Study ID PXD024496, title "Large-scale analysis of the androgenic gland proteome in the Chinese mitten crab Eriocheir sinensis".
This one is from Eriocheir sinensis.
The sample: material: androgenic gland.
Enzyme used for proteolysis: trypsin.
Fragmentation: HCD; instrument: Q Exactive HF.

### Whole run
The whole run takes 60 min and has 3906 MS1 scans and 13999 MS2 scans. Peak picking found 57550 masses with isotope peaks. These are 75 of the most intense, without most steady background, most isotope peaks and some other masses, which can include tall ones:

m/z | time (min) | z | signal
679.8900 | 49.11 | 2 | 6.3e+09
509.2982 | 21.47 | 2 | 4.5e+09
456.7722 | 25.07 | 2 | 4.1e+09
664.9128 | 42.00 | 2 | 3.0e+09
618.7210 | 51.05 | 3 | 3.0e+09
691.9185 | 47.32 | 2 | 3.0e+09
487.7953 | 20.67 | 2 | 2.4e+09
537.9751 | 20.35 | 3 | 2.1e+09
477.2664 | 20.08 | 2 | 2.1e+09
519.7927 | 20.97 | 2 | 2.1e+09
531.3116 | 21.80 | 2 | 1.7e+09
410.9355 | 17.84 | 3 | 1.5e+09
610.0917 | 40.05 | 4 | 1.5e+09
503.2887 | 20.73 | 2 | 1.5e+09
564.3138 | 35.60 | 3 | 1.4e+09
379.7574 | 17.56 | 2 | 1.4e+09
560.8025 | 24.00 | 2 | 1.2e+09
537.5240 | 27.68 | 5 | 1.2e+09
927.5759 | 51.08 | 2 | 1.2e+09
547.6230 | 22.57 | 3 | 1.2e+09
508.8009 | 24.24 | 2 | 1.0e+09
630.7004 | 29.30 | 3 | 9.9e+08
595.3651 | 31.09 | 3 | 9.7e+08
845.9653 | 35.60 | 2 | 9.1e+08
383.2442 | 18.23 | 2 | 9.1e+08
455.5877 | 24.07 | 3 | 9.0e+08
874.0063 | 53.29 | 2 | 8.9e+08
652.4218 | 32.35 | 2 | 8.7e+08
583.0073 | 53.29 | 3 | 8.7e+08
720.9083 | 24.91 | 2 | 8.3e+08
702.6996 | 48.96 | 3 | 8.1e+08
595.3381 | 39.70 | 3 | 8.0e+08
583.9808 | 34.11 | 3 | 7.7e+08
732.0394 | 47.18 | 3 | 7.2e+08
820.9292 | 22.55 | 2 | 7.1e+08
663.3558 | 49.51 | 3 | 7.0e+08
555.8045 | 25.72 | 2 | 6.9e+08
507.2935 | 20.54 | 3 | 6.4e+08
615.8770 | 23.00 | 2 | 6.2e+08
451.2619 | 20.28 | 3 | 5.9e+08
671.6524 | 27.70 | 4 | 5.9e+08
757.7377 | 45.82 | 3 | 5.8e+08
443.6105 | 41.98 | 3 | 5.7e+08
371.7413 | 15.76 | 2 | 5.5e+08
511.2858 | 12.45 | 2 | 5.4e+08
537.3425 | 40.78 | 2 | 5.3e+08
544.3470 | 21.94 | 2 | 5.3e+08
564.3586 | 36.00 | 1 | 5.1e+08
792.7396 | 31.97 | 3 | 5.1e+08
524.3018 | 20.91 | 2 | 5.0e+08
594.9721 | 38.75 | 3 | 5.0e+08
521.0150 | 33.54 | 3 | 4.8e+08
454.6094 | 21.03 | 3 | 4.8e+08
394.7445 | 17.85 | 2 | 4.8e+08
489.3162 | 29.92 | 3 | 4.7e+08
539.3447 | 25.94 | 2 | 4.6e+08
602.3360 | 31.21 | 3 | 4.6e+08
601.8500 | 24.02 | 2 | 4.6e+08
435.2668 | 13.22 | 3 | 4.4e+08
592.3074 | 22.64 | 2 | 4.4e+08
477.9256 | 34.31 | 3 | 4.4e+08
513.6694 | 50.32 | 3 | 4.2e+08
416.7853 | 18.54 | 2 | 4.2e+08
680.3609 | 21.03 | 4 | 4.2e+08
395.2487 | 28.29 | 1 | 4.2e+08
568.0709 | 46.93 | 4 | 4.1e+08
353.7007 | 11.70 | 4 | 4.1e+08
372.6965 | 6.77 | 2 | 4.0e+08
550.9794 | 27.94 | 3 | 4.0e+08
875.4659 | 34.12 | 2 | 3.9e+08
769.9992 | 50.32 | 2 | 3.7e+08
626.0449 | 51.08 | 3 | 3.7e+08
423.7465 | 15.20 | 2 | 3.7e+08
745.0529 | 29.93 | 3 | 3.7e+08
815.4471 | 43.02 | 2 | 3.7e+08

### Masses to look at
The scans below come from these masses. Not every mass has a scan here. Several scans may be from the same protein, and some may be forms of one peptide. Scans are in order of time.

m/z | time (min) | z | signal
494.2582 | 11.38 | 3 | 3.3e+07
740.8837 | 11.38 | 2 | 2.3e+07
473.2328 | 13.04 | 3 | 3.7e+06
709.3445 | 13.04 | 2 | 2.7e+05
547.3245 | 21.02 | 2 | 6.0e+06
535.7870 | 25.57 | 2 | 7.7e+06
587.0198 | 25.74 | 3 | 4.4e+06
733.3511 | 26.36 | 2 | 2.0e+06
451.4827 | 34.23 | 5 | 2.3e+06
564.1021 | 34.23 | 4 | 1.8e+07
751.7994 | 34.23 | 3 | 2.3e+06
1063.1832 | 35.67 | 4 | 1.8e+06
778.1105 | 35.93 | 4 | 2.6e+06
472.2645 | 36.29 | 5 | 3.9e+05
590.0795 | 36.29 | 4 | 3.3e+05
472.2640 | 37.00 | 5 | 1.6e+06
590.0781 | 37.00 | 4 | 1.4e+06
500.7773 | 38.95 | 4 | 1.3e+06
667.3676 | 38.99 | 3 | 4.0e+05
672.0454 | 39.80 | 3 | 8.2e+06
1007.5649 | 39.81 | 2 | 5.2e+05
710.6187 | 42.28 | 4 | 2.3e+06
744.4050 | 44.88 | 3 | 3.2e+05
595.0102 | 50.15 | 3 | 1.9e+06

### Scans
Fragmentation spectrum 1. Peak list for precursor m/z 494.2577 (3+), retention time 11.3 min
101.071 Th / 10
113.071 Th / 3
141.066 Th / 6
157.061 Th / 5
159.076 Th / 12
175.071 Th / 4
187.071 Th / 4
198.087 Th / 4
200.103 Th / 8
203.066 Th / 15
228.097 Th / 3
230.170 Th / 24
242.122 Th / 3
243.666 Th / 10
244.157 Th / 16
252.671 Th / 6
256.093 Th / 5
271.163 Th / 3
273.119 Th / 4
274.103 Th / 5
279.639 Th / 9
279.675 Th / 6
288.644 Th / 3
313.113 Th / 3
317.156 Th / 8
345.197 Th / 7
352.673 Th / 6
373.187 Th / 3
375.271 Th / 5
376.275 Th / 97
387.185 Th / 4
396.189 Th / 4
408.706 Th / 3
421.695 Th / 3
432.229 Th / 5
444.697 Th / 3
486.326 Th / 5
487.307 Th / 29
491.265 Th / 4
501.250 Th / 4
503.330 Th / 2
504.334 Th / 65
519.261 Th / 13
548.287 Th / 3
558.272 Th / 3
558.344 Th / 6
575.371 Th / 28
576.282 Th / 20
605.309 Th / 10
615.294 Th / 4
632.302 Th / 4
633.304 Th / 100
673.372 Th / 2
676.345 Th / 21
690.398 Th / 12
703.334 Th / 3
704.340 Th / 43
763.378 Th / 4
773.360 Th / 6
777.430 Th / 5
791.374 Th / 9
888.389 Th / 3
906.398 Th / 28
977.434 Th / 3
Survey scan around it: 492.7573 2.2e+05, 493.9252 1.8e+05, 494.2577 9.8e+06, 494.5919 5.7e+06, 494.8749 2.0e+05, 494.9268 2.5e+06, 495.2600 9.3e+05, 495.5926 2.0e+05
Fragment ions: 376.275 = y1 +K[TMT6plex], 504.334 = y2 +Q, 252.671 = y2 2+, 575.371 = y3 +A, 690.398 = y4 +D, 777.430 = y5 +S, 345.197 = b1 +[TMT6plex]-D, 432.229 = b2 +S, 519.261 = b3 +S, 576.282 = b4 +G, 633.304 = b5 +G, 704.340 = b6 +A, 791.374 = b7 +S, 906.398 = b8 +D, 977.434 = b9 +A, 486.326 = y2-H2O, 487.307 = y2-NH3, 244.157 = y2-NH3 2+, 558.344 = y3-NH3, 279.675 = y3-NH3 2+, 673.372 = y4-NH3, 501.250 = b3-H2O, 558.272 = b4-H2O, 615.294 = b5-H2O, 773.360 = b7-H2O, 888.389 = b8-H2O, 491.265 = a3, 548.287 = a4, 605.309 = a5, 676.345 = a6, 763.378 = a7, 141.066 = int(AS-H2O), 157.061 = int(SS-H2O), 159.076 = int(AS), 175.071 = int(SS), 187.071 = int(DA), 200.103 = int(AQ), 203.066 = int(SD), 256.093 = int(ASD-H2O), 273.119 = int(SGGA), 274.103 = int(ASD), 101.071 = Imm-Q, 230.170 = intact tag
First choice: [TMT6plex]-DSSGGASDAQK[TMT6plex] (high, 99%)

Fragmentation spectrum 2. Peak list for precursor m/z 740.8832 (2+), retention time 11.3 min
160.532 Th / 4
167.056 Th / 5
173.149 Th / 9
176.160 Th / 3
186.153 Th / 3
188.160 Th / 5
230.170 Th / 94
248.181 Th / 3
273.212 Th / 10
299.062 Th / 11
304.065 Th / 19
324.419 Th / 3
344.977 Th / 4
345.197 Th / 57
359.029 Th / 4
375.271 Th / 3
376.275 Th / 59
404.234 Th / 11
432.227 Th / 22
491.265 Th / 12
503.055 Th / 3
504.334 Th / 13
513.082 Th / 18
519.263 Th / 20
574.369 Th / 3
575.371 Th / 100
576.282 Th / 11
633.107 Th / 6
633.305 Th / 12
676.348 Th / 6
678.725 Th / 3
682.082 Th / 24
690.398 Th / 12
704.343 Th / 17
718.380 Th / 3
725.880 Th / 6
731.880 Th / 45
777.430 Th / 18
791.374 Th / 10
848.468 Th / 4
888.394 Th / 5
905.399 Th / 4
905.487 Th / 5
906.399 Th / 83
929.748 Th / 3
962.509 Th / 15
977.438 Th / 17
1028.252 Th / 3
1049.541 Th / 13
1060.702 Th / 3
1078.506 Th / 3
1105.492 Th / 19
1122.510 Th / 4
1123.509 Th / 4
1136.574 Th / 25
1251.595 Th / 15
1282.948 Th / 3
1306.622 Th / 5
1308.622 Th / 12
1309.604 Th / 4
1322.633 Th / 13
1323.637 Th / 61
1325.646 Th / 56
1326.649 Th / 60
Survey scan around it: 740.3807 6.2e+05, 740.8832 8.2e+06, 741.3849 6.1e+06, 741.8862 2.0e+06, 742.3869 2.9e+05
The same neutral mass as scan 1, in a different charge state and at about the same time. Shared peaks include that scan's b7, b8, b9, y1, y2, y3, y4 and y5.
Fragment ions: 376.275 = y1 +K[TMT6plex], 504.334 = y2 +Q, 575.371 = y3 +A, 690.398 = y4 +D, 777.430 = y5 +S, 848.468 = y6 +A, 905.487 = y7 +G, 962.509 = y8 +G, 1049.541 = y9 +S, 1136.574 = y10 +S, 345.197 = b1 +[TMT6plex]-D, 432.227 = b2 +S, 519.263 = b3 +S, 576.282 = b4 +G, 633.305 = b5 +G, 704.343 = b6 +A, 791.374 = b7 +S, 906.399 = b8 +D, 977.438 = b9 +A, 1105.492 = b10 +Q, 888.394 = b8-H2O, 404.234 = a2, 491.265 = a3, 676.348 = a6, 731.880 = parent-H2O 2+, 230.170 = intact tag
First choice: [TMT6plex]-DSSGGASDAQK[TMT6plex] (high, 99%)

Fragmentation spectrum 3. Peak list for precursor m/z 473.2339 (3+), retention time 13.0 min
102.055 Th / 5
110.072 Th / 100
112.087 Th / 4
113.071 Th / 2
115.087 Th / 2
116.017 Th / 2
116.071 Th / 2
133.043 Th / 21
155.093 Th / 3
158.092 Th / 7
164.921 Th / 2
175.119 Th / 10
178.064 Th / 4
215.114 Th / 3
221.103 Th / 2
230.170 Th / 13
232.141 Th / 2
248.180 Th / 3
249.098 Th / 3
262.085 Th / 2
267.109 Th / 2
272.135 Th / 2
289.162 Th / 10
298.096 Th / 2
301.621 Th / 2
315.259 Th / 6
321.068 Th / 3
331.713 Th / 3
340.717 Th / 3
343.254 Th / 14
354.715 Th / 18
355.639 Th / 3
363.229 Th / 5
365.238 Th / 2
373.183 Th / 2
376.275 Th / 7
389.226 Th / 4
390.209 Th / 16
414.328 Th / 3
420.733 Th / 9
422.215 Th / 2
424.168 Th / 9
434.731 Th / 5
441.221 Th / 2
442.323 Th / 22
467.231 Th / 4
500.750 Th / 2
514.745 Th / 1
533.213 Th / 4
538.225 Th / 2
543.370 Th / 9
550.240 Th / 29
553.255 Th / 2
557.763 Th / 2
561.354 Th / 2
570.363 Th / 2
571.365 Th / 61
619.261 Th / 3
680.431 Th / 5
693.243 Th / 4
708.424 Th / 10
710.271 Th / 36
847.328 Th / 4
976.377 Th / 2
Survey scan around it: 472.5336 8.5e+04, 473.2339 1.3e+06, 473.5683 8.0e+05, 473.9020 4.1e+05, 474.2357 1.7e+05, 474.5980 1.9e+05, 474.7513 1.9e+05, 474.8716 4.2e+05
Fragment ions: 175.119 = y1 +R, 232.141 = y2 +G, 289.162 = y3 +G, 390.209 = y4 +T, 550.240 = y5 +C[Carbamidomethyl], 710.271 = y6 +C[Carbamidomethyl], 355.639 = y6 2+, 847.328 = y7 +H, 424.168 = y7 2+, 976.377 = y8 +E, 538.225 = y9 2+ +V, 343.254 = b1 +[TMT6plex]-L, 442.323 = b2 +V, 571.365 = b3 +E, 708.424 = b4 +H, 354.715 = b4 2+, 434.731 = b5 2+ +C[Carbamidomethyl], 514.745 = b6 2+ +C[Carbamidomethyl], 158.092 = y1-NH3, 215.114 = y2-NH3, 272.135 = y3-NH3, 373.183 = y4-NH3, 533.213 = y5-NH3, 267.109 = y5-NH3 2+, 693.243 = y6-NH3, 315.259 = a1, 414.328 = a2, 543.370 = a3, 680.431 = a4, 467.231 = parent-H2O 3+, 262.085 = int(C[Carbamidomethyl]T), 298.096 = int(HC[Carbamidomethyl]), 321.068 = int(C[Carbamidomethyl]C[Carbamidomethyl]), 102.055 = Imm-E, 110.072 = Imm-H, 112.087 = Imm-R-NH3, 133.043 = Imm-C(cam), 230.170 = intact tag
First choice: [TMT6plex]-LVEHC[Carbamidomethyl]C[Carbamidomethyl]TGGR (high, 99%)

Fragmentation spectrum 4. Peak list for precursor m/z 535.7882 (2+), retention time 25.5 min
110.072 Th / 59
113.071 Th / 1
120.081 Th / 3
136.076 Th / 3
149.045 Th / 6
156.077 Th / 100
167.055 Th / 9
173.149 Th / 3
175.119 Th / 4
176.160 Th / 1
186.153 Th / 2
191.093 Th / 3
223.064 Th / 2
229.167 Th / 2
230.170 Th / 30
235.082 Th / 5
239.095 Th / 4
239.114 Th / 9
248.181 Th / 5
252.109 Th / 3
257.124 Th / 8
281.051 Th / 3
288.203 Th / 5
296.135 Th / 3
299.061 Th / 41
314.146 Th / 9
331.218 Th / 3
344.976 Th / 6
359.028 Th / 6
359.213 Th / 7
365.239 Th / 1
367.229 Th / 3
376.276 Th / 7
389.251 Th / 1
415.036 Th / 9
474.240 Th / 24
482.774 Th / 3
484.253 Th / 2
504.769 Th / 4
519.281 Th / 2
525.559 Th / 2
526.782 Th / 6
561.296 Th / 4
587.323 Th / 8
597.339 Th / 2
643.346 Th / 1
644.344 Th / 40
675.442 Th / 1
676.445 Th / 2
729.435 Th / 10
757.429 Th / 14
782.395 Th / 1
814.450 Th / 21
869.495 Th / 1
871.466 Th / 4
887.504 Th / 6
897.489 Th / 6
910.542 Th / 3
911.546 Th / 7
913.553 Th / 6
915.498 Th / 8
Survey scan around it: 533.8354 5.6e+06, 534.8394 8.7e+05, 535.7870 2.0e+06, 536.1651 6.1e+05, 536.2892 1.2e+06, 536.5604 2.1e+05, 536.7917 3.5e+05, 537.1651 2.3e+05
Fragment ions: 156.077 = y1 +H, 257.124 = y2 +T, 314.146 = y3 +G, 484.253 = y5 +GI, 597.339 = y6 +L, 359.213 = b1 +[TMT6plex]-E, 474.240 = b2 +D, 587.323 = b3 +L, 644.344 = b4 +G, 757.429 = b5 +I, 814.450 = b6 +G, 915.498 = b7 +T, 239.114 = y2-H2O, 296.135 = y3-H2O, 897.489 = b7-H2O, 331.218 = a1, 729.435 = a5, 887.504 = a7, 526.782 = parent-H2O 2+, 110.072 = Imm-H, 230.170 = intact tag
First choice: [TMT6plex]-EDLGIGTH (high, 99%)

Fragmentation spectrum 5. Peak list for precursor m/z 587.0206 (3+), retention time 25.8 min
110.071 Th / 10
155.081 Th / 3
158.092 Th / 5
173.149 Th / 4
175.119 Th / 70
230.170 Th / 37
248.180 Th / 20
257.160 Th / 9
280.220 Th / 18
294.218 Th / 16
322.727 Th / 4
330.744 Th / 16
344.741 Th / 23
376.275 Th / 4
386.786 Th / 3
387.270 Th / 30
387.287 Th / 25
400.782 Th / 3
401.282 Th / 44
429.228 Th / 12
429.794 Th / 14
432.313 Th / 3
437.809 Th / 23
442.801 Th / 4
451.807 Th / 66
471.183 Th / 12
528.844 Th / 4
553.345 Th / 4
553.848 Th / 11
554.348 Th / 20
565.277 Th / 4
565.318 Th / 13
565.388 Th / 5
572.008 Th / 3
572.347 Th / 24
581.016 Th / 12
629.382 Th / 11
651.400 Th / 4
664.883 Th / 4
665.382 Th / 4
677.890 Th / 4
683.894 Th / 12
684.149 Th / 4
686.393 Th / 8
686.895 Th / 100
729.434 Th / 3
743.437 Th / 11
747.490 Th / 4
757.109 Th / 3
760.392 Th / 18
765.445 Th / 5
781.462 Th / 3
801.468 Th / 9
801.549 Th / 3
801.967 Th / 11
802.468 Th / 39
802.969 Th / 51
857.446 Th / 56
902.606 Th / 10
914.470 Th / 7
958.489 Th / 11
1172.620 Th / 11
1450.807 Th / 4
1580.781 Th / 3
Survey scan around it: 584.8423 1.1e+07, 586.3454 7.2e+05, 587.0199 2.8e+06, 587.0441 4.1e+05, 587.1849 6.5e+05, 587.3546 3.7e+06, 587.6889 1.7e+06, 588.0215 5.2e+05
Fragment ions: 175.119 = y1 +R, 387.270 = y3 +IV, 760.392 = y7, 857.446 = y8 +P, 429.228 = y8 2+, 958.489 = y9 +T, 1172.620 = y11 +TL, 294.218 = b1 2+ +[TMT6plex]-K[TMT6plex], 344.741 = b2 2+ +T, 401.282 = b3 2+ +L, 902.606 = b4 +T, 451.807 = b4 2+, 528.844 = b6 2+ +PG, 629.382 = b8 2+ +SN, 686.895 = b9 2+ +D, 743.437 = b10 2+ +I, 158.092 = y1-NH3, 257.160 = y2-NH3, 442.801 = b4-H2O 2+, 677.890 = b9-H2O 2+, 581.016 = parent-H2O 3+, 155.081 = int(PG), 471.183 = int(PGSND), 230.170 = intact tag
First choice: [TMT6plex]-K[TMT6plex]TLTPGSNDIVR (high, 99%)

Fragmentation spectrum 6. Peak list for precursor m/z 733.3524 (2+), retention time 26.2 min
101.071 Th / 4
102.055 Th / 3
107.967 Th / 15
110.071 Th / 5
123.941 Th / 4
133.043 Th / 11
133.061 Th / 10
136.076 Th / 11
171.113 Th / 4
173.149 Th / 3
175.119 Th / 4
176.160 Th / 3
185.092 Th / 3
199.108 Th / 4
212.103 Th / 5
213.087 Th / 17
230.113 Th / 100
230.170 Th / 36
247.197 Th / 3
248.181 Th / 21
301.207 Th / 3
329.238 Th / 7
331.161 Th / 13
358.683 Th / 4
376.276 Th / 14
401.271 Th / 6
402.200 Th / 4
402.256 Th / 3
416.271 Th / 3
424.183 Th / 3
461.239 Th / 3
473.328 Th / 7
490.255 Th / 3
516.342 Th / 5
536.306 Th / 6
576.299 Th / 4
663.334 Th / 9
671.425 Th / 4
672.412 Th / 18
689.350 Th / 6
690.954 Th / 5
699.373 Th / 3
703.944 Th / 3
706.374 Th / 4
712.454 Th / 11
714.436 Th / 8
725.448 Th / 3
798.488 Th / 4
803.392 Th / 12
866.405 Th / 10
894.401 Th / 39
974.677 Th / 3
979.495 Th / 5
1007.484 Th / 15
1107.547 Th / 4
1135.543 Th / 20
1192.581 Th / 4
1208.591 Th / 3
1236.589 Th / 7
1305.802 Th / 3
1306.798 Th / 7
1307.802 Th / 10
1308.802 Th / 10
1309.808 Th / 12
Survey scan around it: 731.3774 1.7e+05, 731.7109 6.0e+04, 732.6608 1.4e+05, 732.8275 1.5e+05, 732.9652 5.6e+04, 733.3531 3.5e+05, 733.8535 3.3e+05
Fragment ions: 133.061 = y1 +N, 230.113 = y2 +P, 331.161 = y3 +T, 329.238 = b1 +[TMT6plex]-V, 416.271 = b2 +S, 576.299 = b3 +C[Carbamidomethyl], 663.334 = b4 +S, 894.401 = b6 +AC[Carbamidomethyl], 1007.484 = b7 +I, 1135.543 = b8 +Q, 1236.589 = b9 +T, 212.103 = y2-H2O, 213.087 = y2-NH3, 866.405 = a6, 979.495 = a7, 1107.547 = a8, 1208.591 = a9, 171.113 = int(TP-CO), 199.108 = int(TP), 101.071 = Imm-Q, 133.043 = Imm-C(cam), 230.170 = intact tag
First choice: [TMT6plex]-VSC[Carbamidomethyl]SAC[Carbamidomethyl]IQTPN (high, 99%)

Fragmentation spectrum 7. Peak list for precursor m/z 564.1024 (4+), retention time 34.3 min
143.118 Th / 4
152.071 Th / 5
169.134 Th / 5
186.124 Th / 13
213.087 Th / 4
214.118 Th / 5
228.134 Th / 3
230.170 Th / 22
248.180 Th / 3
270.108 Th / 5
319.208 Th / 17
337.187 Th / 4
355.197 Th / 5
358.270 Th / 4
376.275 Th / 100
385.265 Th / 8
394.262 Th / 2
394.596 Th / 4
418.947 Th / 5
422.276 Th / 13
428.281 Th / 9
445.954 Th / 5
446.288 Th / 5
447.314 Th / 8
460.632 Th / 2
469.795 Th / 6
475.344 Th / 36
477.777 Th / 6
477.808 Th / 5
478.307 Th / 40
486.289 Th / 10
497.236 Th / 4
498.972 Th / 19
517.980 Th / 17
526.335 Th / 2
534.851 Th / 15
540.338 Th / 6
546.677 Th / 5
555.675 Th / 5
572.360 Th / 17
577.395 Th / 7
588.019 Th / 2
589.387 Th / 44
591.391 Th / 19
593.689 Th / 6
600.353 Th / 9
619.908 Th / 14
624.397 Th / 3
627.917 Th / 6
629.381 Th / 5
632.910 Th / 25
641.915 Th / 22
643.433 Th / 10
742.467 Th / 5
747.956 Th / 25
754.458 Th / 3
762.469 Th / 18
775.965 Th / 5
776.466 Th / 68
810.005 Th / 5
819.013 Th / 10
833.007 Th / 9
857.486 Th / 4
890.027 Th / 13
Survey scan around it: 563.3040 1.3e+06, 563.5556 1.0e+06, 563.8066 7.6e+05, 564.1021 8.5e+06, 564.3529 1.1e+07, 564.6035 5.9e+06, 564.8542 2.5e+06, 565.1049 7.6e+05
Fragment ions: 376.275 = y1 +K[TMT6plex], 475.344 = y2 +V, 589.387 = y3 +N, 486.289 = y7 2+, 478.307 = b4 2+, 319.208 = b4 3+, 534.851 = b5 2+ +I, 591.391 = b6 2+ +I, 394.596 = b6 3+, 641.915 = b7 2+ +T, 428.281 = b7 3+, 460.632 = b8 3+ +P, 747.956 = b9 2+ +N[Deamidated], 498.972 = b9 3+, 776.466 = b10 2+ +G, 517.980 = b10 3+, 833.007 = b11 2+ +L, 555.675 = b11 3+, 890.027 = b12 2+ +N, 593.689 = b12 3+, 572.360 = y3-NH3, 742.467 = y5-NH3, 857.486 = y6-NH3, 477.777 = y7-NH3 2+, 469.795 = b4-NH3 2+, 526.335 = b5-NH3 2+, 632.910 = b7-H2O 2+, 186.124 = int(NV-CO), 213.087 = int(PD), 214.118 = int(NV), 228.134 = int(LN), 270.108 = int(PN[Deamidated]G), 497.236 = int(PN[Deamidated]GLN), 230.170 = intact tag
First choice: [TMT6plex]-RK[TMT6plex]PDIITPN[Deamidated]GLNVK[TMT6plex] (fairly high, 95%)

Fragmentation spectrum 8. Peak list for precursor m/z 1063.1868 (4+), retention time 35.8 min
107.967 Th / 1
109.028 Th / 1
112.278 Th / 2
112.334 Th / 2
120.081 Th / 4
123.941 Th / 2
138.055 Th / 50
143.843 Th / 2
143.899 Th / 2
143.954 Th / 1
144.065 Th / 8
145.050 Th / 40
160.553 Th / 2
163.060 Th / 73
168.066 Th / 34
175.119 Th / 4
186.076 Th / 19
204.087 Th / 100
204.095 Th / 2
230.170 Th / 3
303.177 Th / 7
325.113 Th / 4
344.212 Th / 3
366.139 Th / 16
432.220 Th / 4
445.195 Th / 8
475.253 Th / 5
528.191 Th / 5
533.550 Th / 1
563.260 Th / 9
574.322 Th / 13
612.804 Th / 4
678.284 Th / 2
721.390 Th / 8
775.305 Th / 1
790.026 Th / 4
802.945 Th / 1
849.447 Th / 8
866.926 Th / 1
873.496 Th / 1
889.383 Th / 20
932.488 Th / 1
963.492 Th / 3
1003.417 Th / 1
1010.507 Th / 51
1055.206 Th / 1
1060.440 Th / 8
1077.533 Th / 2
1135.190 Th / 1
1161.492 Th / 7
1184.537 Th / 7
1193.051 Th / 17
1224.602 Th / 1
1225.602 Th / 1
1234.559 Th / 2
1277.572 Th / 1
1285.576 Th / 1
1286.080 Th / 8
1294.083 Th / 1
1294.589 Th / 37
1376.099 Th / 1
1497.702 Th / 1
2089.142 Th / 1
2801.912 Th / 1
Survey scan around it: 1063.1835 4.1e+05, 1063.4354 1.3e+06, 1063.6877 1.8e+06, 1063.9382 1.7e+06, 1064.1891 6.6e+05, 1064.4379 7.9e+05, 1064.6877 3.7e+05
Fragment ions: 175.119 = y1 +R, 303.177 = y2 +Q, 432.220 = y3 +E, 563.260 = y4 +M, 678.284 = y5 +D, 889.383 = y7 +PN, 445.195 = y7 2+, 1003.417 = y8 +N, 1060.440 = y9 +G, 1161.492 = y10 +T, 344.212 = b1 +[TMT6plex]-N, 475.253 = b2 +M, 574.322 = b3 +V, 721.390 = b4 +F, 849.447 = b5 +Q, 963.492 = b6 +N, 1077.533 = b7 +N, 1224.602 = b8 +F, 775.305 = y6-NH3, 138.055 = HexNAc fragment, 144.065 = HexNAc fragment, 168.066 = HexNAc-2H2O, 186.076 = HexNAc-H2O, 204.087 = HexNAc, 366.139 = HexHexNAc, 528.191 = Hex2HexNAc, 1193.051 = Y0 2+, 1294.589 = Y1 2+, 120.081 = Imm-F, 230.170 = intact tag, 1225.602 = b8 iso1
First choice: [TMT6plex]-NMVFQNN[Glycan:HexNAc2Hex9]FTGNPNDMEQR (fairly high, 90%)

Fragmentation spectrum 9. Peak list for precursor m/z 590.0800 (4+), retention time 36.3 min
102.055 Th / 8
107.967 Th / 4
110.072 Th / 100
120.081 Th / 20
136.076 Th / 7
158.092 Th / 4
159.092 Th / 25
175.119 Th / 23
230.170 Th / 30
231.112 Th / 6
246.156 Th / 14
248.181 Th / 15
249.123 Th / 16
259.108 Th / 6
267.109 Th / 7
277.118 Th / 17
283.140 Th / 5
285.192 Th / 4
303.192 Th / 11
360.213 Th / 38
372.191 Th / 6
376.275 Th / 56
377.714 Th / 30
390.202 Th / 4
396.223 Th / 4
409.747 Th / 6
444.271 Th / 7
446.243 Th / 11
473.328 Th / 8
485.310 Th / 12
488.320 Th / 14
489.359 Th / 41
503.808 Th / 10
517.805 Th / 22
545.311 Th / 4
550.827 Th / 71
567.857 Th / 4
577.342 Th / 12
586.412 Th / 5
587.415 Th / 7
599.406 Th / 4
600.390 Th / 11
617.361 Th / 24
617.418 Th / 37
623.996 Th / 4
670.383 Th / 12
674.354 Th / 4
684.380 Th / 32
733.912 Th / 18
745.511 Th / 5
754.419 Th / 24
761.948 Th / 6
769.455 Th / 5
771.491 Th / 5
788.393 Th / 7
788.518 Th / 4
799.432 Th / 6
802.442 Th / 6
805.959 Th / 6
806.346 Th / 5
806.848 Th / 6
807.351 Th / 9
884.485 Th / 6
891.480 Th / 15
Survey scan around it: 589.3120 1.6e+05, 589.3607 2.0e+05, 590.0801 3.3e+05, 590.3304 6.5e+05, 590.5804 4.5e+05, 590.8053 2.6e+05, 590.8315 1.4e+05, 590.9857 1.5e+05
Fragment ions: 175.119 = y1 +R, 488.320 = y4 +LTV, 617.361 = y5 +Q[Deamidated], 754.419 = y6 +H, 377.714 = y6 2+, 891.480 = y7 +H, 446.243 = y7 2+, 444.271 = b4 2+, 517.805 = b5 2+ +F, 684.380 = b7 2+ +FW, 733.912 = b8 2+ +V, 802.442 = b9 2+ +H, 623.996 = b11 3+ +HQ[Deamidated], 158.092 = y1-NH3, 267.109 = int(HQ[Deamidated]), 102.055 = Imm-E, 110.072 = Imm-H, 120.081 = Imm-F, 159.092 = Imm-W, 230.170 = intact tag
First choice: [TMT6plex]-K[TMT6plex]GENFFWVHHQ[Deamidated]LTVR (high, 99%)

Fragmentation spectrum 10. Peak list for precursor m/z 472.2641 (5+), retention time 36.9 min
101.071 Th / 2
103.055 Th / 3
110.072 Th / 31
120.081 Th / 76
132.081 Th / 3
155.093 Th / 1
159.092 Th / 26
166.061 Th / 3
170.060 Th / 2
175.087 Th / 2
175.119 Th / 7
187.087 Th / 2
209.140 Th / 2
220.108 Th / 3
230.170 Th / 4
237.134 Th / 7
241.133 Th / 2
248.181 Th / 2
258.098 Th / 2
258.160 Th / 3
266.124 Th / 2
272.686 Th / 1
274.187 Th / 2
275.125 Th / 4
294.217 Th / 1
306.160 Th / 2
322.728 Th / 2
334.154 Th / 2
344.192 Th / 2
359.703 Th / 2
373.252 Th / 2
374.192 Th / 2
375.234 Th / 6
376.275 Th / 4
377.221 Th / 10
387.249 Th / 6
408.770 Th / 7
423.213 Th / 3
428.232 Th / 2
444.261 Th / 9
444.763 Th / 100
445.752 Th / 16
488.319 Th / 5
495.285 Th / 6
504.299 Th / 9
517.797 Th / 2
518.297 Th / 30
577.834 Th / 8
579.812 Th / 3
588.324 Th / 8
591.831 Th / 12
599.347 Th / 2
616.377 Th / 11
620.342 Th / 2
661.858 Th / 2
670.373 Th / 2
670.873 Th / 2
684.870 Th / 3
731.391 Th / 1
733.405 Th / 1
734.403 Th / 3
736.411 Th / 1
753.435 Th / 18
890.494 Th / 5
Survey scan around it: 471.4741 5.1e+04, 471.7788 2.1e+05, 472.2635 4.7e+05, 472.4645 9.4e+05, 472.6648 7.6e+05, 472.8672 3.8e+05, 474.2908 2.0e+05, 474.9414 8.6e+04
Fragment ions: 175.119 = y1 +R, 274.187 = y2 +V, 375.234 = y3 +T, 488.319 = y4 +L, 616.377 = y5 +Q, 753.435 = y6 +H, 377.221 = y6 2+, 890.494 = y7 +H, 445.752 = y7 2+, 495.285 = y8 2+ +V, 588.324 = y9 2+ +W, 661.858 = y10 2+ +F, 294.217 = b1 2+ +[TMT6plex]-K[TMT6plex], 322.728 = b2 2+ +G, 387.249 = b3 2+ +E, 444.763 = b4 2+ +N[Deamidated], 518.297 = b5 2+ +F, 591.831 = b6 2+ +F, 684.870 = b7 2+ +W, 734.403 = b8 2+ +V, 599.347 = y5-NH3, 736.411 = y6-NH3, 579.812 = y9-NH3 2+, 209.140 = int(VH-CO), 237.134 = int(VH), 266.124 = int(HQ), 275.125 = int(HH), 306.160 = int(FW-CO), 334.154 = int(FW), 374.192 = int(VHH), 423.213 = int(WVH), 101.071 = Imm-Q, 110.072 = Imm-H, 120.081 = Imm-F, 159.092 = Imm-W, 230.170 = intact tag
First choice: [TMT6plex]-K[TMT6plex]GEN[Deamidated]FFWVHHQLTVR (high, 98%)

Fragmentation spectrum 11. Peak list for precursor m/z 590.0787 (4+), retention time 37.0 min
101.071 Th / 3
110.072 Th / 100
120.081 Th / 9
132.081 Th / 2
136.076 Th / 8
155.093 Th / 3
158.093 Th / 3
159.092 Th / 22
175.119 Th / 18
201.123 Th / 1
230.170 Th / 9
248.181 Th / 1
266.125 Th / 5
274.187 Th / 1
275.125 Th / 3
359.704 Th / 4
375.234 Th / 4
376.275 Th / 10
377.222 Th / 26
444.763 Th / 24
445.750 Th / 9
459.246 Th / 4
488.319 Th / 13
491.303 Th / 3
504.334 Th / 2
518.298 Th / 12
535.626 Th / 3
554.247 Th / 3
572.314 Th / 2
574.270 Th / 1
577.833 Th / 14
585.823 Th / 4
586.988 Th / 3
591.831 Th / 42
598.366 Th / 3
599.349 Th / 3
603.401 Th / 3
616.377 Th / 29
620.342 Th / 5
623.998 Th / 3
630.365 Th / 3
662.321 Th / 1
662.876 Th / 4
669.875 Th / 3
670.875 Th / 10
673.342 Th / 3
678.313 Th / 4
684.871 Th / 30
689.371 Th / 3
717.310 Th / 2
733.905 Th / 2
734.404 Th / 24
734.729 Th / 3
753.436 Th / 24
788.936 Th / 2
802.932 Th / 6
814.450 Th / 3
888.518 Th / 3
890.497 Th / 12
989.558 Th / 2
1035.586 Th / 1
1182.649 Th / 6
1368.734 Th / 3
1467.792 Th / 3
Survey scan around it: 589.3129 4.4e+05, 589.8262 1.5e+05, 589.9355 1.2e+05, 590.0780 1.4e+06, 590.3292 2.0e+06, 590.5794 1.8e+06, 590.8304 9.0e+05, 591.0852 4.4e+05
Same neutral mass as scan 10, in a different charge state and at about the same time. Recurring here: that scan's y2, y3, y4, y5, y6, y6 2+, y7 and y7 2+.
Fragment ions: 175.119 = y1 +R, 274.187 = y2 +V, 375.234 = y3 +T, 488.319 = y4 +L, 616.377 = y5 +Q, 753.436 = y6 +H, 377.222 = y6 2+, 890.497 = y7 +H, 445.750 = y7 2+, 989.558 = y8 +V, 888.518 = b4, 444.763 = b4 2+, 1035.586 = b5 +F, 518.298 = b5 2+, 1182.649 = b6 +F, 591.831 = b6 2+, 1368.734 = b7 +W, 684.871 = b7 2+, 1467.792 = b8 +V, 734.404 = b8 2+, 802.932 = b9 2+ +H, 535.626 = b9 3+, 623.998 = b11 3+ +HQ, 158.093 = y1-NH3, 598.366 = y5-H2O, 599.349 = y5-NH3, 585.823 = parent-NH3 4+, 201.123 = int(TV), 266.125 = int(HQ), 275.125 = int(HH), 101.071 = Imm-Q, 110.072 = Imm-H, 120.081 = Imm-F, 159.092 = Imm-W, 230.170 = intact tag
First choice: [TMT6plex]-K[TMT6plex]GEN[Deamidated]FFWVHHQLTVR (fairly high, 95%)

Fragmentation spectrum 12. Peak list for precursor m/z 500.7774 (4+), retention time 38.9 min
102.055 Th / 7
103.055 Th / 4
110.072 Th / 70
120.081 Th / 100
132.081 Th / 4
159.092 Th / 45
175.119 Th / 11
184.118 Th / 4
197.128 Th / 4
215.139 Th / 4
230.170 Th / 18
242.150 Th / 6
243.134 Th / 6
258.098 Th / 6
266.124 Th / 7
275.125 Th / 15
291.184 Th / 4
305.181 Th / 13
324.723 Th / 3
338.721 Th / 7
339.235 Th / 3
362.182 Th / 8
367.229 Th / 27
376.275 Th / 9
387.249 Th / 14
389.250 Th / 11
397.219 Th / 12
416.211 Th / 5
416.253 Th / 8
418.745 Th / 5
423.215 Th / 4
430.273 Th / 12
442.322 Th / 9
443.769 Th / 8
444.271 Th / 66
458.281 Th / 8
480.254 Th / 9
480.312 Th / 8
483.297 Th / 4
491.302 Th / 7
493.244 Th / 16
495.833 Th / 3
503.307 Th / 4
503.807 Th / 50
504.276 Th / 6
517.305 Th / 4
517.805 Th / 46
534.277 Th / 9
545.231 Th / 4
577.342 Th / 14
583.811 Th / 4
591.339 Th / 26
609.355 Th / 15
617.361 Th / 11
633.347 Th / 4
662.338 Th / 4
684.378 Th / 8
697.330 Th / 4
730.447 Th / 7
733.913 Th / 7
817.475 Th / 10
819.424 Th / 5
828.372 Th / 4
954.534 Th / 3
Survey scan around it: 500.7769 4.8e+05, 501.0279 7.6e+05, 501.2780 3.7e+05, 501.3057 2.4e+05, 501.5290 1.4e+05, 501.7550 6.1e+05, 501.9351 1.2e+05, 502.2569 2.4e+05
Against scan 9, the neutral mass is about 357.21 Da lighter. Shared peaks include scan 9's b4 2+, b5 2+, b7 2+ and b8 2+. Moved by the same mass: scan 9's y6 to 397.219 (y3 here), y7 to 534.277 (y4 here).
Fragment ions: 397.219 = y3 +HQL, 534.277 = y4 +H, 633.347 = y5 +V, 819.424 = y6 +W, 387.249 = b3 2+ +[TMT6plex]-K[TMT6plex]GE, 444.271 = b4 2+ +N, 517.805 = b5 2+ +F, 591.339 = b6 2+ +F, 684.378 = b7 2+ +W, 733.913 = b8 2+ +V, 242.150 = y2-H2O, 243.134 = y2-NH3, 266.124 = int(HQ), 275.125 = int(HH), 423.215 = int(WVH), 102.055 = Imm-E, 110.072 = Imm-H, 120.081 = Imm-F, 159.092 = Imm-W, 230.170 = intact tag
First choice: [TMT6plex]-K[TMT6plex]GENFFWVHHQL (high, 99%)

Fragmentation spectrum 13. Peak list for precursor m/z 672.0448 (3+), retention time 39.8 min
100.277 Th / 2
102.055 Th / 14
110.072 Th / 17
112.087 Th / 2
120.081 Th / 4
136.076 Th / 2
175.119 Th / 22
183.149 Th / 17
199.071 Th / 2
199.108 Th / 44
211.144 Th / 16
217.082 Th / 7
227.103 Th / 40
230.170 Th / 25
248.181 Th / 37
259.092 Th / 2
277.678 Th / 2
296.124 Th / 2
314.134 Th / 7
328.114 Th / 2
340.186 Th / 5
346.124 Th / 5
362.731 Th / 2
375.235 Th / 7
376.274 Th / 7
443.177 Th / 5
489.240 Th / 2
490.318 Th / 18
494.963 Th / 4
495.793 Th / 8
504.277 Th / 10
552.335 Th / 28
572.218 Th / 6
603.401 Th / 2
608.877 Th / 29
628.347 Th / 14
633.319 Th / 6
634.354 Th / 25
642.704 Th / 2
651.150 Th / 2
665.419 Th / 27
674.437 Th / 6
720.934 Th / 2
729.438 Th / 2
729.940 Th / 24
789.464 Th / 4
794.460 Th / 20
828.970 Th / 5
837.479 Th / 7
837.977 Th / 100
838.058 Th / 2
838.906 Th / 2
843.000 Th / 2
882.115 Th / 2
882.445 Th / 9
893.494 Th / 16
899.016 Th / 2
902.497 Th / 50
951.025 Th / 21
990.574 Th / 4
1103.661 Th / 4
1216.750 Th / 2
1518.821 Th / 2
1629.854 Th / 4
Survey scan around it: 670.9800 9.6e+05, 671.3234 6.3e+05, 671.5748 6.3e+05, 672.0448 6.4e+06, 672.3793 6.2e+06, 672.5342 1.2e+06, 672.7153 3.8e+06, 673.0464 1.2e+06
Fragment ions: 175.119 = y1 +R, 375.235 = y3 +TV, 504.277 = y4 +E, 633.319 = y5 +E, 990.574 = y6 +K[TMT6plex], 495.793 = y6 2+, 1103.661 = y7 +L, 552.335 = y7 2+, 1216.750 = y8 +L, 608.877 = y8 2+, 665.419 = y9 2+ +L, 729.940 = y10 2+ +E, 794.460 = y11 2+ +E, 837.977 = y12 2+ +S, 902.497 = y13 2+ +E, 951.025 = y14 2+ +P, 634.354 = y14 3+, 211.144 = b2 +LP, 340.186 = b3 +E, 720.934 = y10-H2O 2+, 828.970 = y12-H2O 2+, 893.494 = y13-H2O 2+, 183.149 = a2, 199.071 = int(ES-H2O), 199.108 = int(PE-CO), 217.082 = int(ES), 227.103 = int(PE), 259.092 = int(EE), 296.124 = int(PES-H2O), 314.134 = int(PES), 328.114 = int(ESE-H2O), 346.124 = int(ESE), 443.177 = int(PESE), 572.218 = int(PESEE), 729.438 = int(LK[TMT6plex]EE), 102.055 = Imm-E, 112.087 = Imm-R-NH3, 230.170 = intact tag
First choice: LPESEELLLK[TMT6plex]EETVR (high, 99%)

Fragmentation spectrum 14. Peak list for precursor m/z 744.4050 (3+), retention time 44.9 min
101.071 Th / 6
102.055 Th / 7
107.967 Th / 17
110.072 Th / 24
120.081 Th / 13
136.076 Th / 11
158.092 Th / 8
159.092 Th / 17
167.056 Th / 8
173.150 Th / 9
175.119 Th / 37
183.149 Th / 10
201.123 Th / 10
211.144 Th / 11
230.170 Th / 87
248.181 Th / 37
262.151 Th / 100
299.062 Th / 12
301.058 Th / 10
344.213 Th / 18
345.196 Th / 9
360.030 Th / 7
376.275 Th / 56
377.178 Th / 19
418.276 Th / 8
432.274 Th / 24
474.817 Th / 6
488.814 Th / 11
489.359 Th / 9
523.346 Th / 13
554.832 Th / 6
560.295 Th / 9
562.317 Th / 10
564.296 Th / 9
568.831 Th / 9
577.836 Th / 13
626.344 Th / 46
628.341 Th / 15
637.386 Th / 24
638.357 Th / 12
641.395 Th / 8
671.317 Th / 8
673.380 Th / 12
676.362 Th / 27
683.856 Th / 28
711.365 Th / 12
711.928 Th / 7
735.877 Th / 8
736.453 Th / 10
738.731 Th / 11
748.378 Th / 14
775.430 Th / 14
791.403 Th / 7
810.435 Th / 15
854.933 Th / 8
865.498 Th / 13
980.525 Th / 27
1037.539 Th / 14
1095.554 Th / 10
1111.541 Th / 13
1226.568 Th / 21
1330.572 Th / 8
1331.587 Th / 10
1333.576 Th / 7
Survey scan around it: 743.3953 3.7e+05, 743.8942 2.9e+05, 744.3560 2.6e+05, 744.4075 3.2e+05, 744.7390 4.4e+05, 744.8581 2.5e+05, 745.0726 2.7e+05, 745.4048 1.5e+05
Fragment ions: 376.275 = y1 +K[TMT6plex], 523.346 = y2 +F, 637.386 = y3 +N, 736.453 = y4 +V, 865.498 = y5 +E, 980.525 = y6 +D, 1095.554 = y7 +N[Deamidated], 432.274 = b3 2+ +[TMT6plex]-K[TMT6plex]FE, 488.814 = b4 2+ +L, 568.831 = b5 2+ +C[Carbamidomethyl], 626.344 = b6 2+ +N[Deamidated], 683.856 = b7 2+ +D, 748.378 = b8 2+ +E, 854.933 = b10 2+ +VN, 738.731 = parent-NH3 3+, 102.055 = Imm-E, 120.081 = Imm-F, 230.170 = intact tag
First choice: [TMT6plex]-K[TMT6plex]FELC[Carbamidomethyl]N[Deamidated]DEVNFK[TMT6plex] (high, 99%)

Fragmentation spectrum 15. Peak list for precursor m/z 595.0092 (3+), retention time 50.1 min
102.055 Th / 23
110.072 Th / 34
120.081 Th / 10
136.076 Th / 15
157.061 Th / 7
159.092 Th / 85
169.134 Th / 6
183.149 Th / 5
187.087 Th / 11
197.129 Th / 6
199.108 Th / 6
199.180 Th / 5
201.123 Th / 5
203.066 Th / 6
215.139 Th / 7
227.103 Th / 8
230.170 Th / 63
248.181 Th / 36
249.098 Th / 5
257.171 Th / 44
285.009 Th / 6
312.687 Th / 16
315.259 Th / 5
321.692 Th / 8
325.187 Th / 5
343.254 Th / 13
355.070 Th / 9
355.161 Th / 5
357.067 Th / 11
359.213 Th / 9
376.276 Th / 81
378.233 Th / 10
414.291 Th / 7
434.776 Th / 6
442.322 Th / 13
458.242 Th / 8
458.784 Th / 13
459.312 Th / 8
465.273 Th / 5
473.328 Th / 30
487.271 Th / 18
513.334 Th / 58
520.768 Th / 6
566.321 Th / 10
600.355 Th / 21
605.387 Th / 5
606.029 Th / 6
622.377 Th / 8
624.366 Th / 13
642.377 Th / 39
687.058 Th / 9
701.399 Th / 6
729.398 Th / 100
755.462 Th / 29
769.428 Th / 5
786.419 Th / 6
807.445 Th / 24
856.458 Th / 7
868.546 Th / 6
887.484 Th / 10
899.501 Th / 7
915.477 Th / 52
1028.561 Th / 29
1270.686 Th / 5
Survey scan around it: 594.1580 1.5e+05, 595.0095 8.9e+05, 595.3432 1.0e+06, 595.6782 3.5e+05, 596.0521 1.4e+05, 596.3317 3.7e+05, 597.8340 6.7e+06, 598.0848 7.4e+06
Fragment ions: 376.276 = y1 +K[TMT6plex], 513.334 = y2 +H, 257.171 = y2 2+, 642.377 = y3 +E, 321.692 = y3 2+, 755.462 = y4 +I, 378.233 = y4 2+, 868.546 = y5 +L, 434.776 = y5 2+, 359.213 = b1 +[TMT6plex]-E, 487.271 = b2 +Q, 600.355 = b3 +L, 729.398 = b4 +E, 915.477 = b5 +W, 1028.561 = b6 +L, 1270.686 = b8 +IE, 624.366 = y3-H2O, 312.687 = y3-H2O 2+, 701.399 = a4, 887.484 = a5, 102.055 = Imm-E, 110.072 = Imm-H, 159.092 = Imm-W, 230.170 = intact tag
First choice: [TMT6plex]-EQLEWLIEHK[TMT6plex] (high, 99%)

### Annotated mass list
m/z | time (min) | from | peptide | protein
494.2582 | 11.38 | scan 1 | [TMT6plex]-DSSGGASDAQK[TMT6plex] | Hemocyanin subunit 6 (K4EJG5)
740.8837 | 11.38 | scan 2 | [TMT6plex]-DSSGGASDAQK[TMT6plex] | Hemocyanin subunit 6 (K4EJG5)
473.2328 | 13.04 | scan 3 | [TMT6plex]-LVEHC[Carbamidomethyl]C[Carbamidomethyl]TGGR | Carboxypeptidase (E3TGS7)
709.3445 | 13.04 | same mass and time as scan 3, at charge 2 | [TMT6plex]-LVEHC[Carbamidomethyl]C[Carbamidomethyl]TGGR | Carboxypeptidase (E3TGS7)
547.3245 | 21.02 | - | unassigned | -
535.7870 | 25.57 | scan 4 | [TMT6plex]-EDLGIGTH | Cryptocyanin (A0A0A6ZD98)
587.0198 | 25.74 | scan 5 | [TMT6plex]-K[TMT6plex]TLTPGSNDIVR | Cryptocyanin (A0A0A6ZD98)
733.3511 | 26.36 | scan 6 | [TMT6plex]-VSC[Carbamidomethyl]SAC[Carbamidomethyl]IQTPN | Integrin beta (A0A0G3BIA0)
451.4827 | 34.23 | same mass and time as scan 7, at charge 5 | [TMT6plex]-RK[TMT6plex]PDIITPN[Deamidated]GLNVK[TMT6plex] | Glycogen [starch] synthase (A0A6S4HKC6)
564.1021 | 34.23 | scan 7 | [TMT6plex]-RK[TMT6plex]PDIITPN[Deamidated]GLNVK[TMT6plex] | Glycogen [starch] synthase (A0A6S4HKC6)
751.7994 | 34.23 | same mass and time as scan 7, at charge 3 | [TMT6plex]-RK[TMT6plex]PDIITPN[Deamidated]GLNVK[TMT6plex] | Glycogen [starch] synthase (A0A6S4HKC6)
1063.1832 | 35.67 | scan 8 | [TMT6plex]-NMVFQNN[Glycan:HexNAc2Hex9]FTGNPNDMEQR | Cryptocyanin (A0A0A6ZD98)
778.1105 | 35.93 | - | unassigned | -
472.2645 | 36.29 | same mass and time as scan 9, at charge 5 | [TMT6plex]-K[TMT6plex]GENFFWVHHQ[Deamidated]LTVR | Hemocyanin subunit 6 (K4EJG5)
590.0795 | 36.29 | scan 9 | [TMT6plex]-K[TMT6plex]GENFFWVHHQ[Deamidated]LTVR | Hemocyanin subunit 6 (K4EJG5)
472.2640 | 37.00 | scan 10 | [TMT6plex]-K[TMT6plex]GEN[Deamidated]FFWVHHQLTVR | Hemocyanin subunit 6 (K4EJG5)
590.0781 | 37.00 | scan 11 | [TMT6plex]-K[TMT6plex]GEN[Deamidated]FFWVHHQLTVR | Hemocyanin subunit 6 (K4EJG5)
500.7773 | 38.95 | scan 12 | [TMT6plex]-K[TMT6plex]GENFFWVHHQL | Hemocyanin subunit 6 (K4EJG5)
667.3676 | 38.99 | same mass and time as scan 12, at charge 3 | [TMT6plex]-K[TMT6plex]GENFFWVHHQL | Hemocyanin subunit 6 (K4EJG5)
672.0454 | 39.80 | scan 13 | LPESEELLLK[TMT6plex]EETVR | Glycogen [starch] synthase (A0A6S4HKC6)
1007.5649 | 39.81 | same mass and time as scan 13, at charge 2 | LPESEELLLK[TMT6plex]EETVR | Glycogen [starch] synthase (A0A6S4HKC6)
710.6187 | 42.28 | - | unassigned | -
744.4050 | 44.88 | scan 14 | [TMT6plex]-K[TMT6plex]FELC[Carbamidomethyl]N[Deamidated]DEVNFK[TMT6plex] | Carboxypeptidase (E3TGS7)
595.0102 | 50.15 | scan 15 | [TMT6plex]-EQLEWLIEHK[TMT6plex] | Cul5

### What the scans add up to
- Scans 1, 2, 9, 10, 11 and 12: 3 peptides of Hemocyanin subunit 6 (K4EJG5, Eriocheir sinensis). These scans cover residues 36-46 and 251-265 of its 688 residues.
- Scans 3 and 14: 2 peptides of Carboxypeptidase (E3TGS7, Eriocheir sinensis). These scans cover residues 229-238 and 350-361 of its 465 residues.
- Scans 4, 5 and 8: 3 peptides of Cryptocyanin (A0A0A6ZD98, Eriocheir sinensis). These scans cover residues 188-205, 211-218 and 536-547 of its 678 residues.
- Scans 7 and 13: 2 peptides of Glycogen [starch] synthase (A0A6S4HKC6, Eriocheir sinensis). These scans cover residues 281-294 and 422-436 of its 697 residues.